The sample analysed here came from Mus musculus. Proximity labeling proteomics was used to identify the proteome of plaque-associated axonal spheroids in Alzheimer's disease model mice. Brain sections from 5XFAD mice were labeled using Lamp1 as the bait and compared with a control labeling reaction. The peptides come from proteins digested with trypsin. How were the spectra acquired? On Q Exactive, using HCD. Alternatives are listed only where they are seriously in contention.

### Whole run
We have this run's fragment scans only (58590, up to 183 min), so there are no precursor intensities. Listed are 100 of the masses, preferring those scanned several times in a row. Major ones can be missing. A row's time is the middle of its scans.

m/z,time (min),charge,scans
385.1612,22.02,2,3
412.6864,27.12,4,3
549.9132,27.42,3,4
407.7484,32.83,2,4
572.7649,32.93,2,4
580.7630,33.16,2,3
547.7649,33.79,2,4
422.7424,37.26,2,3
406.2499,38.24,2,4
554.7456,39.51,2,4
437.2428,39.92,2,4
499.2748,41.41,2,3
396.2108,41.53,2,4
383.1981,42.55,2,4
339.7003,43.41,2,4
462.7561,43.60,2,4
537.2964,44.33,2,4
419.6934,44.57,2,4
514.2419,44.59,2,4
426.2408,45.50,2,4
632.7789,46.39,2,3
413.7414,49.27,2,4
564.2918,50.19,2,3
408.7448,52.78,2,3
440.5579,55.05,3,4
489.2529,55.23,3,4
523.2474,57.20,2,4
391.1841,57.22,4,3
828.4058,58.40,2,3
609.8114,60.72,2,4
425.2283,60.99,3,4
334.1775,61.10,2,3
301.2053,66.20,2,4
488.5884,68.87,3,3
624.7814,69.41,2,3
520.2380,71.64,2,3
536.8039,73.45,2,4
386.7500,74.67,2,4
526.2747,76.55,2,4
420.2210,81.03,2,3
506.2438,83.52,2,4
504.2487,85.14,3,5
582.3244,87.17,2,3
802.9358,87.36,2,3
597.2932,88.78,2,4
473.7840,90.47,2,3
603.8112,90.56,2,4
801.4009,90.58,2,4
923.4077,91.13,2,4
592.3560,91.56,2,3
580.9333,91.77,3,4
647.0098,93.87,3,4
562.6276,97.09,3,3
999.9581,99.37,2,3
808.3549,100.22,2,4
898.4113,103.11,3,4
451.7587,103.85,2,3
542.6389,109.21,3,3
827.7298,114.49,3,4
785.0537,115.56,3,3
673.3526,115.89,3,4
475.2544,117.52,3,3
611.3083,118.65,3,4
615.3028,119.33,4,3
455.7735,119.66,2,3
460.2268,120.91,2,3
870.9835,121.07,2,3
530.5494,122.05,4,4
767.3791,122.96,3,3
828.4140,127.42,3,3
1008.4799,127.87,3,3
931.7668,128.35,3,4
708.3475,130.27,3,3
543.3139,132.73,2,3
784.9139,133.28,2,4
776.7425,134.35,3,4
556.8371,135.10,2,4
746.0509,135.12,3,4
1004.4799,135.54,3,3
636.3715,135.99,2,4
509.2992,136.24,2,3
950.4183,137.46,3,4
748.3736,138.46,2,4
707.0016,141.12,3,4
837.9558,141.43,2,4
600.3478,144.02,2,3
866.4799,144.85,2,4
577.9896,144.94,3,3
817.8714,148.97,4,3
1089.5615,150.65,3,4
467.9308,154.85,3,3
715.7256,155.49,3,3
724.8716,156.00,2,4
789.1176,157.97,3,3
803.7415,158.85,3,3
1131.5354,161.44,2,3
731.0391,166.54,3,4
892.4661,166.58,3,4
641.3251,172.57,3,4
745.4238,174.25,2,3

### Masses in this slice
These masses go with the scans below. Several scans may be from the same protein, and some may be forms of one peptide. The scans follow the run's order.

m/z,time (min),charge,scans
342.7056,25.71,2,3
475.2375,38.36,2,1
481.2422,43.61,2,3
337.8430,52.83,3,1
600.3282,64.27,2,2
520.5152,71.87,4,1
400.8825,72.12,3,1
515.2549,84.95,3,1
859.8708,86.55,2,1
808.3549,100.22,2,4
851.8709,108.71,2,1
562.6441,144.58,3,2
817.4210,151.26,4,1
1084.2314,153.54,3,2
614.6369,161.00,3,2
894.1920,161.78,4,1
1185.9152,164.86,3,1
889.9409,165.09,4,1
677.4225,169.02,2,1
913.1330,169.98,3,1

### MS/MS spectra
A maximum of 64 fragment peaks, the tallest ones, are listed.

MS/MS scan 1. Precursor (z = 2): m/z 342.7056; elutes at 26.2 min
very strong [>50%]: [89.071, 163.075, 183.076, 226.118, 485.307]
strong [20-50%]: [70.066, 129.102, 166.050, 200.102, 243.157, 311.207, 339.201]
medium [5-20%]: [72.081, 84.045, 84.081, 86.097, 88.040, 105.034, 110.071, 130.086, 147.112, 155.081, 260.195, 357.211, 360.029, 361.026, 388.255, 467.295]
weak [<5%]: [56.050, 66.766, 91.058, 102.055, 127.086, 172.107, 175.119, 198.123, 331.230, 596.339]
Peak identities: 147.112 (y_1 +K), 260.195 (y_2 +L), 331.230 (y_3 +A), 388.255 (y_4 +G), 485.307 (y_5 +P), 243.157 (y_5++), 200.102 (b_2 +AQ), 129.102 (y_1-H2O), 130.086 (y_1-NH3), 596.339 (y_6-NH3), 183.076 (b_2-NH3), 172.107 (a_2), 127.086 (internal-PG-CO), 155.081 (internal-PG), 198.123 (internal-QP-CO), 226.118 (internal-QP), 339.201 (internal-PGAL), 70.066 (Imm-P), 84.045 (Imm-Q-NH3), 84.081 (Imm-K-NH3), 86.097 (Imm-L/I)
Matches: {"AQPGALK": 0.95}
Protein: Medium-chain acyl-CoA ligase ACSF2, mitochondrial (Acsf2, Q8VCW8) (or a close relative)

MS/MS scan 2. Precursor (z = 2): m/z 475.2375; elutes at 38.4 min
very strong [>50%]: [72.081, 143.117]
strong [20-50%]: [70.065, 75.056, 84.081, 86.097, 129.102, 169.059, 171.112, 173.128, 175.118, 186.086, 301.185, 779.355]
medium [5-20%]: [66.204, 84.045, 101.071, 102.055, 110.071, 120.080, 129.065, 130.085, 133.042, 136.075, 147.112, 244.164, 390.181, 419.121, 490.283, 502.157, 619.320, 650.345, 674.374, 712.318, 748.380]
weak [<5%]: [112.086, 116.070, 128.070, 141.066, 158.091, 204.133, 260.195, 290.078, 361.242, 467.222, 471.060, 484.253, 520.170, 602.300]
Peak identities: 147.112 (y_1 +K), 260.195 (y_2 +L), 361.242 (y_3 +T), 490.283 (y_4 +E), 619.320 (y_5 +E), 779.355 (y_6 +C[Carbamidomethyl]), 390.181 (y_6++), 171.112 (b_2 +AV), 129.102 (y_1-H2O), 130.085 (y_1-NH3), 602.300 (y_5-NH3), 143.117 (a_2), 290.078 (internal-C[Carbamidomethyl]E), 419.121 (internal-C[Carbamidomethyl]EE), 520.170 (internal-C[Carbamidomethyl]EET), 72.081 (Imm-V), 84.045 (Imm-E-H2O), 84.081 (Imm-K-NH3), 86.097 (Imm-L/I), 102.055 (Imm-E), 133.042 (Imm-C(cam))
Matches: {"AVC[Carbamidomethyl]EETLK": 0.99}
Protein: Citramalyl-CoA lyase, mitochondrial (Clybl, Q8R4N0)

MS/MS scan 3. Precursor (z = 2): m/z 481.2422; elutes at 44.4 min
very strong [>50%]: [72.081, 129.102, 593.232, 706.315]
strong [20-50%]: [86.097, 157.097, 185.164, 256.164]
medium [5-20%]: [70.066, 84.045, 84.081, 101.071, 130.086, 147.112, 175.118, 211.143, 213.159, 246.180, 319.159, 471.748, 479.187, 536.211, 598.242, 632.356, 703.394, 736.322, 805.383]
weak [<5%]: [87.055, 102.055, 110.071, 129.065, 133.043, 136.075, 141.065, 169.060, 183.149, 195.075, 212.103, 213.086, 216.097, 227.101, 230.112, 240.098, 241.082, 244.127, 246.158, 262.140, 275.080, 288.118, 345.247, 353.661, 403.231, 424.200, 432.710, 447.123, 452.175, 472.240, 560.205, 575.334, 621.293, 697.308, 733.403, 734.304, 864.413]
Peak identities: 147.112 (y_1 +K), 262.140 (y_2 +D), 319.159 (y_3 +G), 479.187 (y_4 +C[Carbamidomethyl]), 536.211 (y_5 +G), 593.232 (y_6 +G), 706.315 (y_7 +L), 353.661 (y_7++), 805.383 (y_8 +V), 157.097 (b_2 +GV), 256.164 (b_3 +V), 130.086 (y_1-NH3), 244.127 (y_2-H2O), 288.118 (y_6-H2O++), 129.102 (a_2), 185.164 (internal-VL-CO), 213.159 (internal-VL), 275.080 (internal-GGC[Carbamidomethyl]), 72.081 (Imm-V), 84.081 (Imm-K-NH3), 86.097 (Imm-L/I), 133.043 (Imm-C(cam))
Matches: {"GVVLGGC[Carbamidomethyl]GDK": 0.99}
Protein: 4-aminobutyrate aminotransferase, mitochondrial (Abat, P61922)

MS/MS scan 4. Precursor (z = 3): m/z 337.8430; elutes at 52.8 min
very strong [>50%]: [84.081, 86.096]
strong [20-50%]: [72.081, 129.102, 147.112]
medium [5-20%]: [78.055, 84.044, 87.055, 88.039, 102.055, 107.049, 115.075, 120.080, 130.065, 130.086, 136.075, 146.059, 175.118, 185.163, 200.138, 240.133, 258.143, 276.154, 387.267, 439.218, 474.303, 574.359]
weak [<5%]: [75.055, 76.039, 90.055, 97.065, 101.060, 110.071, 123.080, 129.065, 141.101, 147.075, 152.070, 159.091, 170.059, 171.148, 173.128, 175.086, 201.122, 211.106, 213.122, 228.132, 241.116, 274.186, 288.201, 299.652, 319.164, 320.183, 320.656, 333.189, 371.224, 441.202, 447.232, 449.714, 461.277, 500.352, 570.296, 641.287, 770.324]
Peak identities: 147.112 (y_1 +K), 276.154 (y_2 +E), 439.218 (y_3 +Y), 641.287 (y_4 +W[Oxidation]), 770.324 (y_5 +E), 449.714 (y_6++ +K), 371.224 (b_3 +IKE), 129.102 (y_1-H2O), 130.086 (y_1-NH3), 258.143 (y_2-H2O), 130.065 (y_2-NH3++), 211.106 (y_3-H2O++), 441.202 (y_6-NH3++), 84.044 (Imm-E-H2O), 84.081 (Imm-K-NH3), 86.096 (Imm-L/I), 102.055 (Imm-E), 136.075 (Imm-Y), 159.091 (Imm-W)
Matches: {"IKEW[Oxidation]YEK": 0.90}
Protein: Keratin, type I cytoskeletal 10 (KRT10, P13645, Homo sapiens) (or a close relative), a common contaminant

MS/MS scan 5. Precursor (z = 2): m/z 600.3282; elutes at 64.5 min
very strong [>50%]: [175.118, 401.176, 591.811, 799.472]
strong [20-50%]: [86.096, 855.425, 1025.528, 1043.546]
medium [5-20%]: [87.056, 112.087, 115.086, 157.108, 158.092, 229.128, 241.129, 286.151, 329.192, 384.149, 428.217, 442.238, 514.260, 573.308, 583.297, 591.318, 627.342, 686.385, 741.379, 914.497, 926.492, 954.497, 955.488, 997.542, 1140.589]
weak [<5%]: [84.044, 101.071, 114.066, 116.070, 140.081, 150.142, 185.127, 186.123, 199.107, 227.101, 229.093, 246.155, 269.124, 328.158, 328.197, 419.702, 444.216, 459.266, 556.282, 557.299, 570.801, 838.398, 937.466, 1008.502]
Peak identities: 175.118 (y_1 +R), 246.155 (y_2 +A), 459.266 (y_4 +NV), 573.308 (y_5 +N), 686.385 (y_6 +L), 799.472 (y_7 +L), 914.497 (y_8 +D), 1043.546 (y_9 +E), 286.151 (b_2 +RE), 401.176 (b_3 +D), 514.260 (b_4 +L), 627.342 (b_5 +L), 741.379 (b_6 +N), 855.425 (b_7 +N), 428.217 (b_7++), 954.497 (b_8 +V), 1025.528 (b_9 +A), 157.108 (y_1-H2O), 158.092 (y_1-NH3), 229.128 (y_2-NH3), 328.197 (y_3-NH3), 442.238 (y_4-NH3), 556.282 (y_5-NH3), 269.124 (b_2-NH3), 384.149 (b_3-NH3), 838.398 (b_7-NH3), 419.702 (b_7-NH3++), 937.466 (b_8-NH3), 1008.502 (b_9-NH3), 997.542 (a_9), 591.318 (p-H2O++), 591.811 (p-NH3++), 229.093 (internal-NN), 328.158 (internal-NNV), 84.044 (Imm-E-H2O), 86.096 (Imm-L/I), 87.056 (Imm-N), 112.087 (Imm-R-NH3)
Matches: {"REDLLNNVAR": 0.99}
Protein: 4-aminobutyrate aminotransferase, mitochondrial (Abat, P61922)

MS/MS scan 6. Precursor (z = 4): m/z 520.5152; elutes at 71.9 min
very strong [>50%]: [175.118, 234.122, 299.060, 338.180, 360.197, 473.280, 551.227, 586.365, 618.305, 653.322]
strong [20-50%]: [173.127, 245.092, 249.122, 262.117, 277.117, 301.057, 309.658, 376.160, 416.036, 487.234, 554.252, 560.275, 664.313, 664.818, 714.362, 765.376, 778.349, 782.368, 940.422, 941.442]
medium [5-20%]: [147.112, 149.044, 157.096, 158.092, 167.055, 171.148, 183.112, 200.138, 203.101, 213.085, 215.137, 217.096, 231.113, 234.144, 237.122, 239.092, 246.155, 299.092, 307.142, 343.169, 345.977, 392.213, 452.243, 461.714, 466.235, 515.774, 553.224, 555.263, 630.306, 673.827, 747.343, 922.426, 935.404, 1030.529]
Peak identities: 175.118 (y_1 +R), 360.197 (y_3 +GQ), 473.280 (y_4 +I), 586.365 (y_5 +L), 466.235 (b_9++), 1030.529 (b_10 +V), 515.774 (b_10++), 630.306 (b_12++ +NN[Deamidated]), 673.827 (b_13++ +S), 747.343 (b_14++ +M[Oxidation]), 158.092 (y_1-NH3), 343.169 (y_3-NH3), 664.818 (b_13-H2O++), 338.180 (internal-LSH)
Matches: {"GATLSHHNIVNN[Deamidated]SM[Oxidation]LIGQR": 0.45, "GATLSHHNIVN[Deamidated]NSM[Oxidation]LIGQR": 0.35, "GATLSHHN[Deamidated]IVNNSM[Oxidation]LIGQR": 0.05}
The site of the modification is ambiguous.
Protein: Medium-chain acyl-CoA ligase ACSF2, mitochondrial (Acsf2, Q8VCW8)

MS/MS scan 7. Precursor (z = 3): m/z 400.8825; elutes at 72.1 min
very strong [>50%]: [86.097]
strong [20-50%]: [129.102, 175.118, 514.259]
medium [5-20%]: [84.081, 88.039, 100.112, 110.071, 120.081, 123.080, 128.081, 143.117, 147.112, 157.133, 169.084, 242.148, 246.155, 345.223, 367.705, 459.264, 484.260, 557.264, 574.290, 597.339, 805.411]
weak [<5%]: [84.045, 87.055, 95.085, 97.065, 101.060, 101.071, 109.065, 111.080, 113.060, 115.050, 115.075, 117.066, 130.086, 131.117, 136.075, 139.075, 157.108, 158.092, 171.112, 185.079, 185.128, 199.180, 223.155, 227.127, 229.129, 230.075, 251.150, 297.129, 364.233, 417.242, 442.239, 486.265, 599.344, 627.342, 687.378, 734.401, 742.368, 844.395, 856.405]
Against scan 5, this peptide measures about 0.98 Da heavier. Shared peaks include that scan's b_4, b_5, y_1, y_2 and y_4. Shifted by that mass: scan 5's b_6 to 742.368, b_7 to 856.405, y_5 to 574.290, y_6 to 687.378.
Peak identities: 175.118 (y_1 +R), 246.155 (y_2 +A), 345.223 (y_3 +V), 459.264 (y_4 +N), 574.290 (y_5 +N[Deamidated]), 687.378 (y_6 +L), 514.259 (b_4), 627.342 (b_5 +L), 742.368 (b_6 +N[Deamidated]), 856.405 (b_7 +N), 157.108 (y_1-H2O), 158.092 (y_1-NH3), 229.129 (y_2-NH3), 442.239 (y_4-NH3), 557.264 (y_5-NH3), 486.265 (a_4), 599.344 (a_5), 143.117 (internal-VA-CO), 171.112 (internal-VA), 230.075 (internal-N[Deamidated]N), 84.045 (Imm-E-H2O), 86.097 (Imm-L/I), 87.055 (Imm-N), 88.039 (Imm-D)
Matches: {"REDLLN[Deamidated]NVAR": 0.99}
Protein: 4-aminobutyrate aminotransferase, mitochondrial (Abat, P61922)

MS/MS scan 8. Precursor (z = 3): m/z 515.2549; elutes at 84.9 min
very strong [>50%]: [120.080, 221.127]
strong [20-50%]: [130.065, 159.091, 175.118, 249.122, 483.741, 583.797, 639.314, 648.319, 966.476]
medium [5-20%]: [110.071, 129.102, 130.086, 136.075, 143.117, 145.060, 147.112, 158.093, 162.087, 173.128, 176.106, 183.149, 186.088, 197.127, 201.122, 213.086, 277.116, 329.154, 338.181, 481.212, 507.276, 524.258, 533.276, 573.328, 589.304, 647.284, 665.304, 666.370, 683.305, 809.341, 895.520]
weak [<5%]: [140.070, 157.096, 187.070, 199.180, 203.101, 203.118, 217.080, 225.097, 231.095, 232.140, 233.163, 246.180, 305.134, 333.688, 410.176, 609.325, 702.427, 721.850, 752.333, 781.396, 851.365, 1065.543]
Peak identities: 175.118 (y_1 +R), 338.181 (y_2 +Y), 524.258 (y_3 +W), 666.370 (y_4 +K[Methyl]), 333.688 (y_4++), 781.396 (y_5 +D), 966.476 (y_7 +GQ), 483.741 (y_7++), 1065.543 (y_8 +V), 533.276 (y_8++), 583.797 (y_9++ +T), 648.319 (y_10++ +E), 721.850 (y_11++ +F), 249.122 (b_2 +TF), 158.093 (y_1-NH3), 639.314 (y_10-H2O++), 221.127 (a_2), 129.102 (internal-VG-CO), 157.096 (internal-VG), 173.128 (internal-TV-CO), 186.088 (internal-GQ), 201.122 (internal-TV), 203.101 (internal-ET-CO), 213.086 (internal-ET-H2O), 231.095 (internal-ET), 277.116 (internal-FE), 120.080 (Imm-F), 136.075 (Imm-Y), 159.091 (Imm-W)
Matches: {"TFETVGQDK[Methyl]WYR": 0.90}
Protein: Medium-chain acyl-CoA ligase ACSF2, mitochondrial (Acsf2, Q8VCW8)

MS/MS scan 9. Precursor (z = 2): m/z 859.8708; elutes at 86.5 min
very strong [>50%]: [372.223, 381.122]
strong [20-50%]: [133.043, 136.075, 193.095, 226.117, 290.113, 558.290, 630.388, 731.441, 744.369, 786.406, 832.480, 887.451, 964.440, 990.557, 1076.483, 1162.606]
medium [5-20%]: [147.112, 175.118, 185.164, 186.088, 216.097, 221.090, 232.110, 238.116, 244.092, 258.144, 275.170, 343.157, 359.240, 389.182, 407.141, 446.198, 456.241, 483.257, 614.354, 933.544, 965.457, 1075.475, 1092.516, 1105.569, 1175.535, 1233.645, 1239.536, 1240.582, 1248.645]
Peak identities: 147.112 (y_1 +K), 275.170 (y_2 +Q), 372.223 (y_3 +P), 558.290 (y_5 +GE), 744.369 (y_6 +W), 964.440 (y_8 +GY), 1092.516 (y_9 +Q), 1239.536 (y_10 +M[Oxidation]), 221.090 (b_2 +GY), 381.122 (b_3 +C[Carbamidomethyl]), 258.144 (y_2-NH3), 483.257 (y_4-H2O), 1075.475 (y_9-NH3), 1175.535 (y_10-CH4SO), 193.095 (a_2), 186.088 (internal-QG), 226.117 (internal-PQ), 407.141 (internal-C[Carbamidomethyl]VM[Oxidation]), 133.043 (Imm-C(cam)), 136.075 (Imm-Y)
Matches: {"GYC[Carbamidomethyl]VM[Oxidation]QGYWGEPQK": 0.99}
Protein: Medium-chain acyl-CoA ligase ACSF2, mitochondrial (Acsf2, Q8VCW8)

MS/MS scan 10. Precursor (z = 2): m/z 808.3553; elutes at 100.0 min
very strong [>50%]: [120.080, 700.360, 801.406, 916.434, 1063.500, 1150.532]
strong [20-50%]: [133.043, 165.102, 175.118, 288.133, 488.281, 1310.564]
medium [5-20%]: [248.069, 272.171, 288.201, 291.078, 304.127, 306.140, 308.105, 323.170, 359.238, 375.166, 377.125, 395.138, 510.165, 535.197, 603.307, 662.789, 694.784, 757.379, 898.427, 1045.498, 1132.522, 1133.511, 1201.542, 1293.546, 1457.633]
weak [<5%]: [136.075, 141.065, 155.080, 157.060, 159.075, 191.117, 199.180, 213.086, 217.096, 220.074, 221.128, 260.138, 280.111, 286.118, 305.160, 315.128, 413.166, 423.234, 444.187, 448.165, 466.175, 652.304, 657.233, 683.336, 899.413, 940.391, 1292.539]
Peak identities: 175.118 (y_1 +R), 288.201 (y_2 +I), 359.238 (y_3 +A), 488.281 (y_4 +E), 603.307 (y_5 +D), 700.360 (y_6 +P), 801.406 (y_7 +T), 916.434 (y_8 +D), 1063.500 (y_9 +F), 1150.532 (y_10 +S), 1310.564 (y_11 +C[Carbamidomethyl]), 1457.633 (y_12 +F), 159.075 (b_2 +GT), 306.140 (b_3 +F), 466.175 (b_4 +C[Carbamidomethyl]), 683.336 (y_6-NH3), 898.427 (y_8-H2O), 899.413 (y_8-NH3), 1045.498 (y_9-H2O), 1132.522 (y_10-H2O), 1133.511 (y_10-NH3), 1293.546 (y_11-NH3), 141.065 (b_2-H2O), 288.133 (b_3-H2O), 448.165 (b_4-H2O), 535.197 (b_5-H2O), 213.086 (internal-PD), 220.074 (internal-C[Carbamidomethyl]S-CO), 248.069 (internal-C[Carbamidomethyl]S), 280.111 (internal-FC[Carbamidomethyl]-CO), 308.105 (internal-FC[Carbamidomethyl]), 377.125 (internal-FC[Carbamidomethyl]S-H2O), 395.138 (internal-FC[Carbamidomethyl]S), 413.166 (internal-PDEA), 510.165 (internal-C[Carbamidomethyl]SFD), 120.080 (Imm-F), 133.043 (Imm-C(cam))
Matches: {"GTFC[Carbamidomethyl]SFDTPDEAIR": 0.99}
Protein: 4-aminobutyrate aminotransferase, mitochondrial (Abat, P61922)

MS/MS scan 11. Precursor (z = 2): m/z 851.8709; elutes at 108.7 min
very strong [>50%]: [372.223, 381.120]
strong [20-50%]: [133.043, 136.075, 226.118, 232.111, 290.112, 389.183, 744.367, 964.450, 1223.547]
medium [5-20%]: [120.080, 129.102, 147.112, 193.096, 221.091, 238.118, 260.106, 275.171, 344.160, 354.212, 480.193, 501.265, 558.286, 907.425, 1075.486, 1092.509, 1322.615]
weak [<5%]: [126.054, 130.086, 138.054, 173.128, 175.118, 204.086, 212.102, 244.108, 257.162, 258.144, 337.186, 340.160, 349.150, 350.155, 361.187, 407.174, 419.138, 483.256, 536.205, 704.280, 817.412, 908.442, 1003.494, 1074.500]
Compared with scan 9, the neutral mass is about 16.00 Da lighter. Shared peaks include that scan's b_3, y_1, y_2, y_3, y_5, y_6, y_8 and y_9. Shifted by that mass: scan 9's y_10 to 1223.547.
Peak identities: 147.112 (y_1 +K), 275.171 (y_2 +Q), 372.223 (y_3 +P), 501.265 (y_4 +E), 558.286 (y_5 +G), 744.367 (y_6 +W), 907.425 (y_7 +Y), 964.450 (y_8 +G), 1092.509 (y_9 +Q), 1223.547 (y_10 +M), 1322.615 (y_11 +V), 221.091 (b_2 +GY), 381.120 (b_3 +C[Carbamidomethyl]), 480.193 (b_4 +V), 129.102 (y_1-H2O), 130.086 (y_1-NH3), 257.162 (y_2-H2O), 258.144 (y_2-NH3), 354.212 (y_3-H2O), 483.256 (y_4-H2O), 1074.500 (y_9-H2O), 1075.486 (y_9-NH3), 193.096 (a_2), 226.118 (internal-PQ), 232.111 (internal-C[Carbamidomethyl]V-CO), 244.108 (internal-WG), 260.106 (internal-C[Carbamidomethyl]V), 349.150 (internal-QGY), 133.043 (Imm-C(cam)), 136.075 (Imm-Y)
Matches: {"GYC[Carbamidomethyl]VMQGYWGEPQK": 0.99}
Protein: Medium-chain acyl-CoA ligase ACSF2, mitochondrial (Acsf2, Q8VCW8)

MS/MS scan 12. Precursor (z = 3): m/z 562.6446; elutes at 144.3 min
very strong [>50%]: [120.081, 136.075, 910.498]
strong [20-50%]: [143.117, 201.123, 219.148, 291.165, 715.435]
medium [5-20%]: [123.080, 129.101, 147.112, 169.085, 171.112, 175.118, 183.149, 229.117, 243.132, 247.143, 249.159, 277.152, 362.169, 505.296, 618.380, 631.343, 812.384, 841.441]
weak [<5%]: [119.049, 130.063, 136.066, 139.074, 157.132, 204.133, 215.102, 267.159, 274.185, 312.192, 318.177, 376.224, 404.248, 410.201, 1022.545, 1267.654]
Peak identities: 147.112 (y_1 +K), 204.133 (y_2 +G), 291.165 (y_3 +S), 404.248 (y_4 +I), 505.296 (y_5 +T), 618.380 (y_6 +L), 715.435 (y_7 +P), 277.152 (b_2 +YI), 376.224 (b_3 +V), 129.101 (y_1-H2O), 249.159 (a_2), 201.123 (internal-IS), 219.148 (internal-VF-CO), 229.117 (internal-VE), 247.143 (internal-VF), 312.192 (internal-PLT), 120.081 (Imm-F), 136.075 (Imm-Y)
Matches: {"YIVFVEGYPLTISGK": 0.99}
Protein: Medium-chain acyl-CoA ligase ACSF2, mitochondrial (Acsf2, Q8VCW8)

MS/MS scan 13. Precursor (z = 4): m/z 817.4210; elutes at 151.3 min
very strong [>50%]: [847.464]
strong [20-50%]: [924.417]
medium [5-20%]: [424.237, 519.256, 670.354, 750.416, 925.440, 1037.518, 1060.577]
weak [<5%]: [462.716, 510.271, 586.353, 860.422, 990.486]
Peak identities: 750.416 (y_6), 847.464 (y_7 +P), 424.237 (y_7++), 1060.577 (y_9 +NV), 924.417 (b_8), 462.716 (b_8++), 1037.518 (b_9 +I), 519.256 (b_9++), 990.486 (b_18++), 860.422 (b_8-CH4SO)
Matches: {"IM[Oxidation]PHTEAQIVNVETGELTNLNVPGELYIR": 0.60}
Protein: Medium-chain acyl-CoA ligase ACSF2, mitochondrial (Acsf2, Q8VCW8), if the peptide is right

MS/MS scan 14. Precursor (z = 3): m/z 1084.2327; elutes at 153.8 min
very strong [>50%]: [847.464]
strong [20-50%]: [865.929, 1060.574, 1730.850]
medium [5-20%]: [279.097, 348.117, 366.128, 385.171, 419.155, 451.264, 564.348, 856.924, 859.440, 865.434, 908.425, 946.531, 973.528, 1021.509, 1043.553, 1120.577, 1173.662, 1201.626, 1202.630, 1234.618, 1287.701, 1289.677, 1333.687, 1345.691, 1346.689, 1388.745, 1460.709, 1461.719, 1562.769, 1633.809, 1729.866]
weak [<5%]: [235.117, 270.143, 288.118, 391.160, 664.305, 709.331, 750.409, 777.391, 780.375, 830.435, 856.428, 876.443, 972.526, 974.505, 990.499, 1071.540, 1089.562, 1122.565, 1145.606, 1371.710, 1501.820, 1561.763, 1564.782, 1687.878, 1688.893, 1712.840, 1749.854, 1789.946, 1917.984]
Peak identities: 451.264 (y_3 +YIR), 564.348 (y_4 +L), 750.409 (y_6 +GE), 847.464 (y_7 +P), 946.531 (y_8 +V), 1060.574 (y_9 +N), 1173.662 (y_10 +L), 1287.701 (y_11 +N), 1388.745 (y_12 +T), 1501.820 (y_13 +L), 1917.984 (y_17), 709.331 (b_6), 780.375 (b_7 +A), 908.425 (b_8 +Q), 1021.509 (b_9 +I), 1120.577 (b_10 +V), 1234.618 (b_11 +N), 1333.687 (b_12 +V), 1749.854 (b_16), 830.435 (y_7-NH3), 1043.553 (y_9-NH3), 1371.710 (y_12-NH3), 235.117 (internal-PH), 288.118 (internal-ETG), 664.305 (internal-PHTEAQ)
Matches: {"IMPHTEAQIVNVETGELTNLNVPGELYIR": 0.99}
Protein: Medium-chain acyl-CoA ligase ACSF2, mitochondrial (Acsf2, Q8VCW8)

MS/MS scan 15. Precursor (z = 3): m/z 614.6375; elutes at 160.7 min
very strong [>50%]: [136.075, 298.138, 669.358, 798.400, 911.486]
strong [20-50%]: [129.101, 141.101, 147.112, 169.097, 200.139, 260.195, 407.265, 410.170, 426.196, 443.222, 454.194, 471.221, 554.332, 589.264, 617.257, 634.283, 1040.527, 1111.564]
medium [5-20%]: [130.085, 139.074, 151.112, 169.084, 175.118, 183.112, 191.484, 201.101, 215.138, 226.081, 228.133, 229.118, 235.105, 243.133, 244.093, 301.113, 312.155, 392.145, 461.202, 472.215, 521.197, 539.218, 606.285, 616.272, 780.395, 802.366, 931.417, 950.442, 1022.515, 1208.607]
Peak identities: 147.112 (y_1 +K), 260.195 (y_2 +L), 407.265 (y_3 +F), 554.332 (y_4 +F), 669.358 (y_5 +D), 798.400 (y_6 +E), 911.486 (y_7 +L), 1040.527 (y_8 +E), 1111.564 (y_9 +A), 1208.607 (y_10 +P), 244.093 (b_3 +GGE), 471.221 (b_5 +NI), 634.283 (b_6 +Y), 802.366 (b_8 +PA), 931.417 (b_9 +E), 129.101 (y_1-H2O), 130.085 (y_1-NH3), 780.395 (y_6-H2O), 1022.515 (y_8-H2O), 226.081 (b_3-H2O), 454.194 (b_5-NH3), 616.272 (b_6-H2O), 617.257 (b_6-NH3), 443.222 (a_5), 606.285 (a_6), 141.101 (internal-PA-CO), 169.097 (internal-PA), 200.139 (internal-NI-CO), 215.138 (internal-EL-CO), 228.133 (internal-NI), 243.133 (internal-EL), 298.138 (internal-PAE), 301.113 (internal-GEN), 392.145 (internal-EDF), 410.170 (internal-DFF), 461.202 (internal-YPAE), 136.075 (Imm-Y)
Matches: {"GGENIYPAELEDFFLK": 0.99}
Protein: Medium-chain acyl-CoA ligase ACSF2, mitochondrial (Acsf2, Q8VCW8)

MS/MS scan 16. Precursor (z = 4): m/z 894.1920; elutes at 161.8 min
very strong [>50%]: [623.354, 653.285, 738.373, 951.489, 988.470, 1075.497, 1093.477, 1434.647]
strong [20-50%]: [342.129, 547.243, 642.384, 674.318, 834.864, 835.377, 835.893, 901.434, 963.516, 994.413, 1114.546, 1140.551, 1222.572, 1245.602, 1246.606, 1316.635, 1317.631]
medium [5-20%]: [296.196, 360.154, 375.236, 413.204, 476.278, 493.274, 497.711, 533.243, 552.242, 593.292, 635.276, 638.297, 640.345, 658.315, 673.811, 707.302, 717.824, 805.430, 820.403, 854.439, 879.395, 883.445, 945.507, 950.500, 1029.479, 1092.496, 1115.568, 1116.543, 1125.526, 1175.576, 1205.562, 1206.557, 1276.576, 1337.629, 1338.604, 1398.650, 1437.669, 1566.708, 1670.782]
Peak identities: 375.236 (y_3 +SIR), 476.278 (y_4 +T), 623.354 (y_5 +F), 738.373 (y_6 +D), 901.434 (y_7 +Y), 988.470 (y_8 +S), 1075.497 (y_9 +S), 1222.572 (y_10 +F), 1434.647 (y_12 +PD), 717.824 (y_12++), 642.384 (b_6), 805.430 (b_7 +Y), 963.516 (b_9 +GT), 1175.576 (b_21++), 883.445 (y_7-H2O), 1205.562 (y_10-NH3), 945.507 (b_9-H2O), 360.154 (internal-PDF), 707.302 (internal-PTM[Oxidation]FVD), 1206.557 (y_10-NH3 M+1)
Matches: {"EKGTLLYGTPTM[Oxidation]FVDILNQPDFSSYDFTSIR selected as M+2": 0.85}
Protein: Medium-chain acyl-CoA ligase ACSF2, mitochondrial (Acsf2, Q8VCW8)

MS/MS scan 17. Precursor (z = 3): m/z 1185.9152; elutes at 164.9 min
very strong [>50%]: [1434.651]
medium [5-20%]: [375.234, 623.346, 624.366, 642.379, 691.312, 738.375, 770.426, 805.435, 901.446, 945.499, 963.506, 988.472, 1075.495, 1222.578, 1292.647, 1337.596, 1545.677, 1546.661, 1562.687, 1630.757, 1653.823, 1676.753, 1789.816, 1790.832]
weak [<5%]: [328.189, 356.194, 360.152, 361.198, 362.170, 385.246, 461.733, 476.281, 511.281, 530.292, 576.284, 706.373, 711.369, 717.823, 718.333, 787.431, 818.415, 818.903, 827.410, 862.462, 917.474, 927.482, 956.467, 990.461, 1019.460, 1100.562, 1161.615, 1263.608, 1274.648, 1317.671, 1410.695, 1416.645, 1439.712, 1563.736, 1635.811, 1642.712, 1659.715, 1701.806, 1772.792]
Peak identities: 375.234 (y_3 +SIR), 476.281 (y_4 +T), 623.346 (y_5 +F), 738.375 (y_6 +D), 901.446 (y_7 +Y), 988.472 (y_8 +S), 1075.495 (y_9 +S), 1222.578 (y_10 +F), 1337.596 (y_11 +D), 1434.651 (y_12 +P), 717.823 (y_12++), 1562.687 (y_13 +Q), 1676.753 (y_14 +N), 1789.816 (y_15 +L), 642.379 (b_6), 805.435 (b_7 +Y), 862.462 (b_8 +G), 963.506 (b_9 +T), 1161.615 (b_11 +PT), 1292.647 (b_12 +M), 1439.712 (b_13 +F), 1653.823 (b_15 +VD), 827.410 (b_15++), 1416.645 (y_12-H2O), 1545.677 (y_13-NH3), 1659.715 (y_14-NH3), 1772.792 (y_15-NH3), 511.281 (b_5-H2O), 624.366 (b_6-H2O), 787.431 (b_7-H2O), 945.499 (b_9-H2O), 1274.648 (b_12-H2O), 711.369 (b_13-H2O++), 1635.811 (b_15-H2O), 818.415 (b_15-H2O++), 818.903 (b_15-NH3++), 356.194 (internal-LNQ), 360.152 (internal-PDF), 362.170 (internal-FVD), 385.246 (internal-GTLL), 576.284 (internal-PTMFV), 691.312 (internal-PTMFVD), 1790.832 (y_15 M+1)
Matches: {"EKGTLLYGTPTMFVDILNQPDFSSYDFTSIR": 0.99}
Protein: Medium-chain acyl-CoA ligase ACSF2, mitochondrial (Acsf2, Q8VCW8)
Likely also present: FDKEEEAVAIANAAEVGLAGYFYSQDPAQIWR/3 at m/z 1186.91, with 361.198 (y_2), 770.426 (y_6), 1019.460 (b_9), 1263.608 (y_10), 1630.757 (y_13)

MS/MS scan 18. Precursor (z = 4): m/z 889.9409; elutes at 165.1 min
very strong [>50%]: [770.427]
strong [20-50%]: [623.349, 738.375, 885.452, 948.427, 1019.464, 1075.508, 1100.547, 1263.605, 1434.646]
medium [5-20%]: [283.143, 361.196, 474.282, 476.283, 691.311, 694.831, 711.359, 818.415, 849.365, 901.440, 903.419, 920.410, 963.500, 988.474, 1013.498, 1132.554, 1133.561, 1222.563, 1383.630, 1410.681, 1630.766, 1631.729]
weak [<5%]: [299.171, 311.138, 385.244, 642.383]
Peak identities: 476.283 (y_4), 623.349 (y_5 +F), 738.375 (y_6 +D), 901.440 (y_7 +Y), 988.474 (y_8 +S), 1075.508 (y_9 +S), 1222.563 (y_10 +F), 1434.646 (y_12 +PD), 1132.554 (y_19++), 642.383 (b_6), 963.500 (b_9 +YGT), 711.359 (b_13-H2O++), 818.415 (b_15-H2O++), 385.244 (internal-GTLL), 691.311 (internal-PTMFVD)
Matches: {"EKGTLLYGTPTMFVDILNQPDFSSYDFTSIR selected as M+1": 0.90}
Protein: Medium-chain acyl-CoA ligase ACSF2, mitochondrial (Acsf2, Q8VCW8)

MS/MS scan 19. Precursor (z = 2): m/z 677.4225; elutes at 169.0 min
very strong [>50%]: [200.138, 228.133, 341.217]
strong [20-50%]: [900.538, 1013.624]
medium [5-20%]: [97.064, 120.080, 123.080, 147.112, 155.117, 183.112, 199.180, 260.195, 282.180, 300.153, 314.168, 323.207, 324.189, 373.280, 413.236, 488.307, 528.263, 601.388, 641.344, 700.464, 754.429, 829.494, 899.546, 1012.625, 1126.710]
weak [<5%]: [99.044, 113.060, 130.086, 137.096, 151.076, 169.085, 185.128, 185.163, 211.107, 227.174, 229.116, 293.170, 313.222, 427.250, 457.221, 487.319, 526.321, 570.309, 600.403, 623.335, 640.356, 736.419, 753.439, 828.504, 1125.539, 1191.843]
Peak identities: 147.112 (y_1 +K), 260.195 (y_2 +I), 373.280 (y_3 +I), 488.307 (y_4 +N[Deamidated]), 601.388 (y_5 +I), 700.464 (y_6 +V), 829.494 (y_7 +E), 900.538 (y_8 +A), 1013.624 (y_9 +L), 1126.710 (y_10 +L), 228.133 (b_2 +NL), 341.217 (b_3 +L), 753.439 (b_7), 130.086 (y_1-NH3), 211.107 (b_2-NH3), 323.207 (b_3-H2O), 324.189 (b_3-NH3), 736.419 (b_7-NH3), 200.138 (a_2), 313.222 (a_3), 185.128 (internal-LA), 199.180 (internal-LL-CO), 227.174 (internal-LL), 229.116 (internal-EV), 300.153 (internal-AEV), 314.168 (internal-LAE), 413.236 (internal-LAEV), 427.250 (internal-LLAE)
Matches: {"NLLLAEVIN[Deamidated]IIK": 0.98}
Protein: 4-aminobutyrate aminotransferase, mitochondrial (Abat, P61922)

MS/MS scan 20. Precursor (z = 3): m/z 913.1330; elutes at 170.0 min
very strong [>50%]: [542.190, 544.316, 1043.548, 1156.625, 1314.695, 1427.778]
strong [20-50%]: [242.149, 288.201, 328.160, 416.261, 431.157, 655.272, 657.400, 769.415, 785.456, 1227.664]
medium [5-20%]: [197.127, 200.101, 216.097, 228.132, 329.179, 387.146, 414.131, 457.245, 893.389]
Peak identities: 288.201 (y_2 +IR), 416.261 (y_3 +Q), 544.316 (y_4 +Q), 657.400 (y_5 +L), 785.456 (y_6 +Q), 1043.548 (y_8 +EE), 1156.625 (y_9 +L), 1227.664 (y_10 +A), 1314.695 (y_11 +S), 1427.778 (y_12 +I), 414.131 (b_3 +YC[Trioxidation]V), 542.190 (b_4 +Q), 655.272 (b_5 +L), 769.415 (y_13-H2O++), 200.101 (internal-QA), 216.097 (internal-SQ), 228.132 (internal-VQ), 242.149 (internal-QL), 328.160 (internal-QAQ), 329.179 (internal-QLS)
Matches: {"YC[Trioxidation]VQLSQIQAQISALEEQLQQIR": 0.85}
Protein: Keratin, type I cytoskeletal 10 (KRT10, P13645, Homo sapiens) (or a close relative), a common contaminant

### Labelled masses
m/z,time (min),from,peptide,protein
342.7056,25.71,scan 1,AQPGALK,Acsf2 (or a close relative)
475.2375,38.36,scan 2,AVC[Carbamidomethyl]EETLK,Clybl
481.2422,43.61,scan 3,GVVLGGC[Carbamidomethyl]GDK,Abat
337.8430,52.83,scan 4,IKEW[Oxidation]YEK,"KRT10 of Homo sapiens (or a close relative), a contaminant"
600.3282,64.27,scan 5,REDLLNNVAR,Abat
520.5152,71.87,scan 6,GATLSHHNIVNN[Deamidated]SM[Oxidation]LIGQR (site uncertain),Acsf2
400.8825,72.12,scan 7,REDLLN[Deamidated]NVAR,Abat
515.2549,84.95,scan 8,TFETVGQDK[Methyl]WYR,Acsf2
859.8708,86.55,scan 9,GYC[Carbamidomethyl]VM[Oxidation]QGYWGEPQK,Acsf2
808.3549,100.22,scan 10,GTFC[Carbamidomethyl]SFDTPDEAIR,Abat
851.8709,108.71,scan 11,GYC[Carbamidomethyl]VMQGYWGEPQK,Acsf2
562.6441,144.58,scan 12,YIVFVEGYPLTISGK,Acsf2
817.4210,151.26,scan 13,IM[Oxidation]PHTEAQIVNVETGELTNLNVPGELYIR (uncertain),"Acsf2, if the peptide is right"
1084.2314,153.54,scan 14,IMPHTEAQIVNVETGELTNLNVPGELYIR,Acsf2
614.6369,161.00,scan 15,GGENIYPAELEDFFLK,Acsf2
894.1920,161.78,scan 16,EKGTLLYGTPTM[Oxidation]FVDILNQPDFSSYDFTSIR selected as M+2,Acsf2
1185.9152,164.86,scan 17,EKGTLLYGTPTMFVDILNQPDFSSYDFTSIR,Acsf2
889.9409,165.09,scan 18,EKGTLLYGTPTMFVDILNQPDFSSYDFTSIR selected as M+1,Acsf2
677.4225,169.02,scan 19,NLLLAEVIN[Deamidated]IIK,Abat
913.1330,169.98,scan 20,YC[Trioxidation]VQLSQIQAQISALEEQLQQIR,"KRT10 of Homo sapiens (or a close relative), a contaminant"

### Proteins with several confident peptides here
- Scans 1, 6, 8, 9, 11, 12, 14, 15, 16, 17 and 18: 8 peptides of Medium-chain acyl-CoA ligase ACSF2, mitochondrial (Acsf2, Q8VCW8). These scans cover residues 200-206, 272-290, 348-378, 436-490, 516-531 and 585-599 of its 615 residues. 1 of the peptides could also come from a close relative. Scan 13 may belong here too.
- Scans 3, 5, 7, 10 and 19: 4 peptides of 4-aminobutyrate aminotransferase, mitochondrial (Abat, P61922). These scans cover residues 389-410, 437-450 and 461-470 of its 500 residues.
- Scans 4 and 20: 2 peptides of Keratin, type I cytoskeletal 10 (KRT10, P13645, Homo sapiens), a common contaminant. These scans cover residues 178-184 and 400-422 of its 584 residues.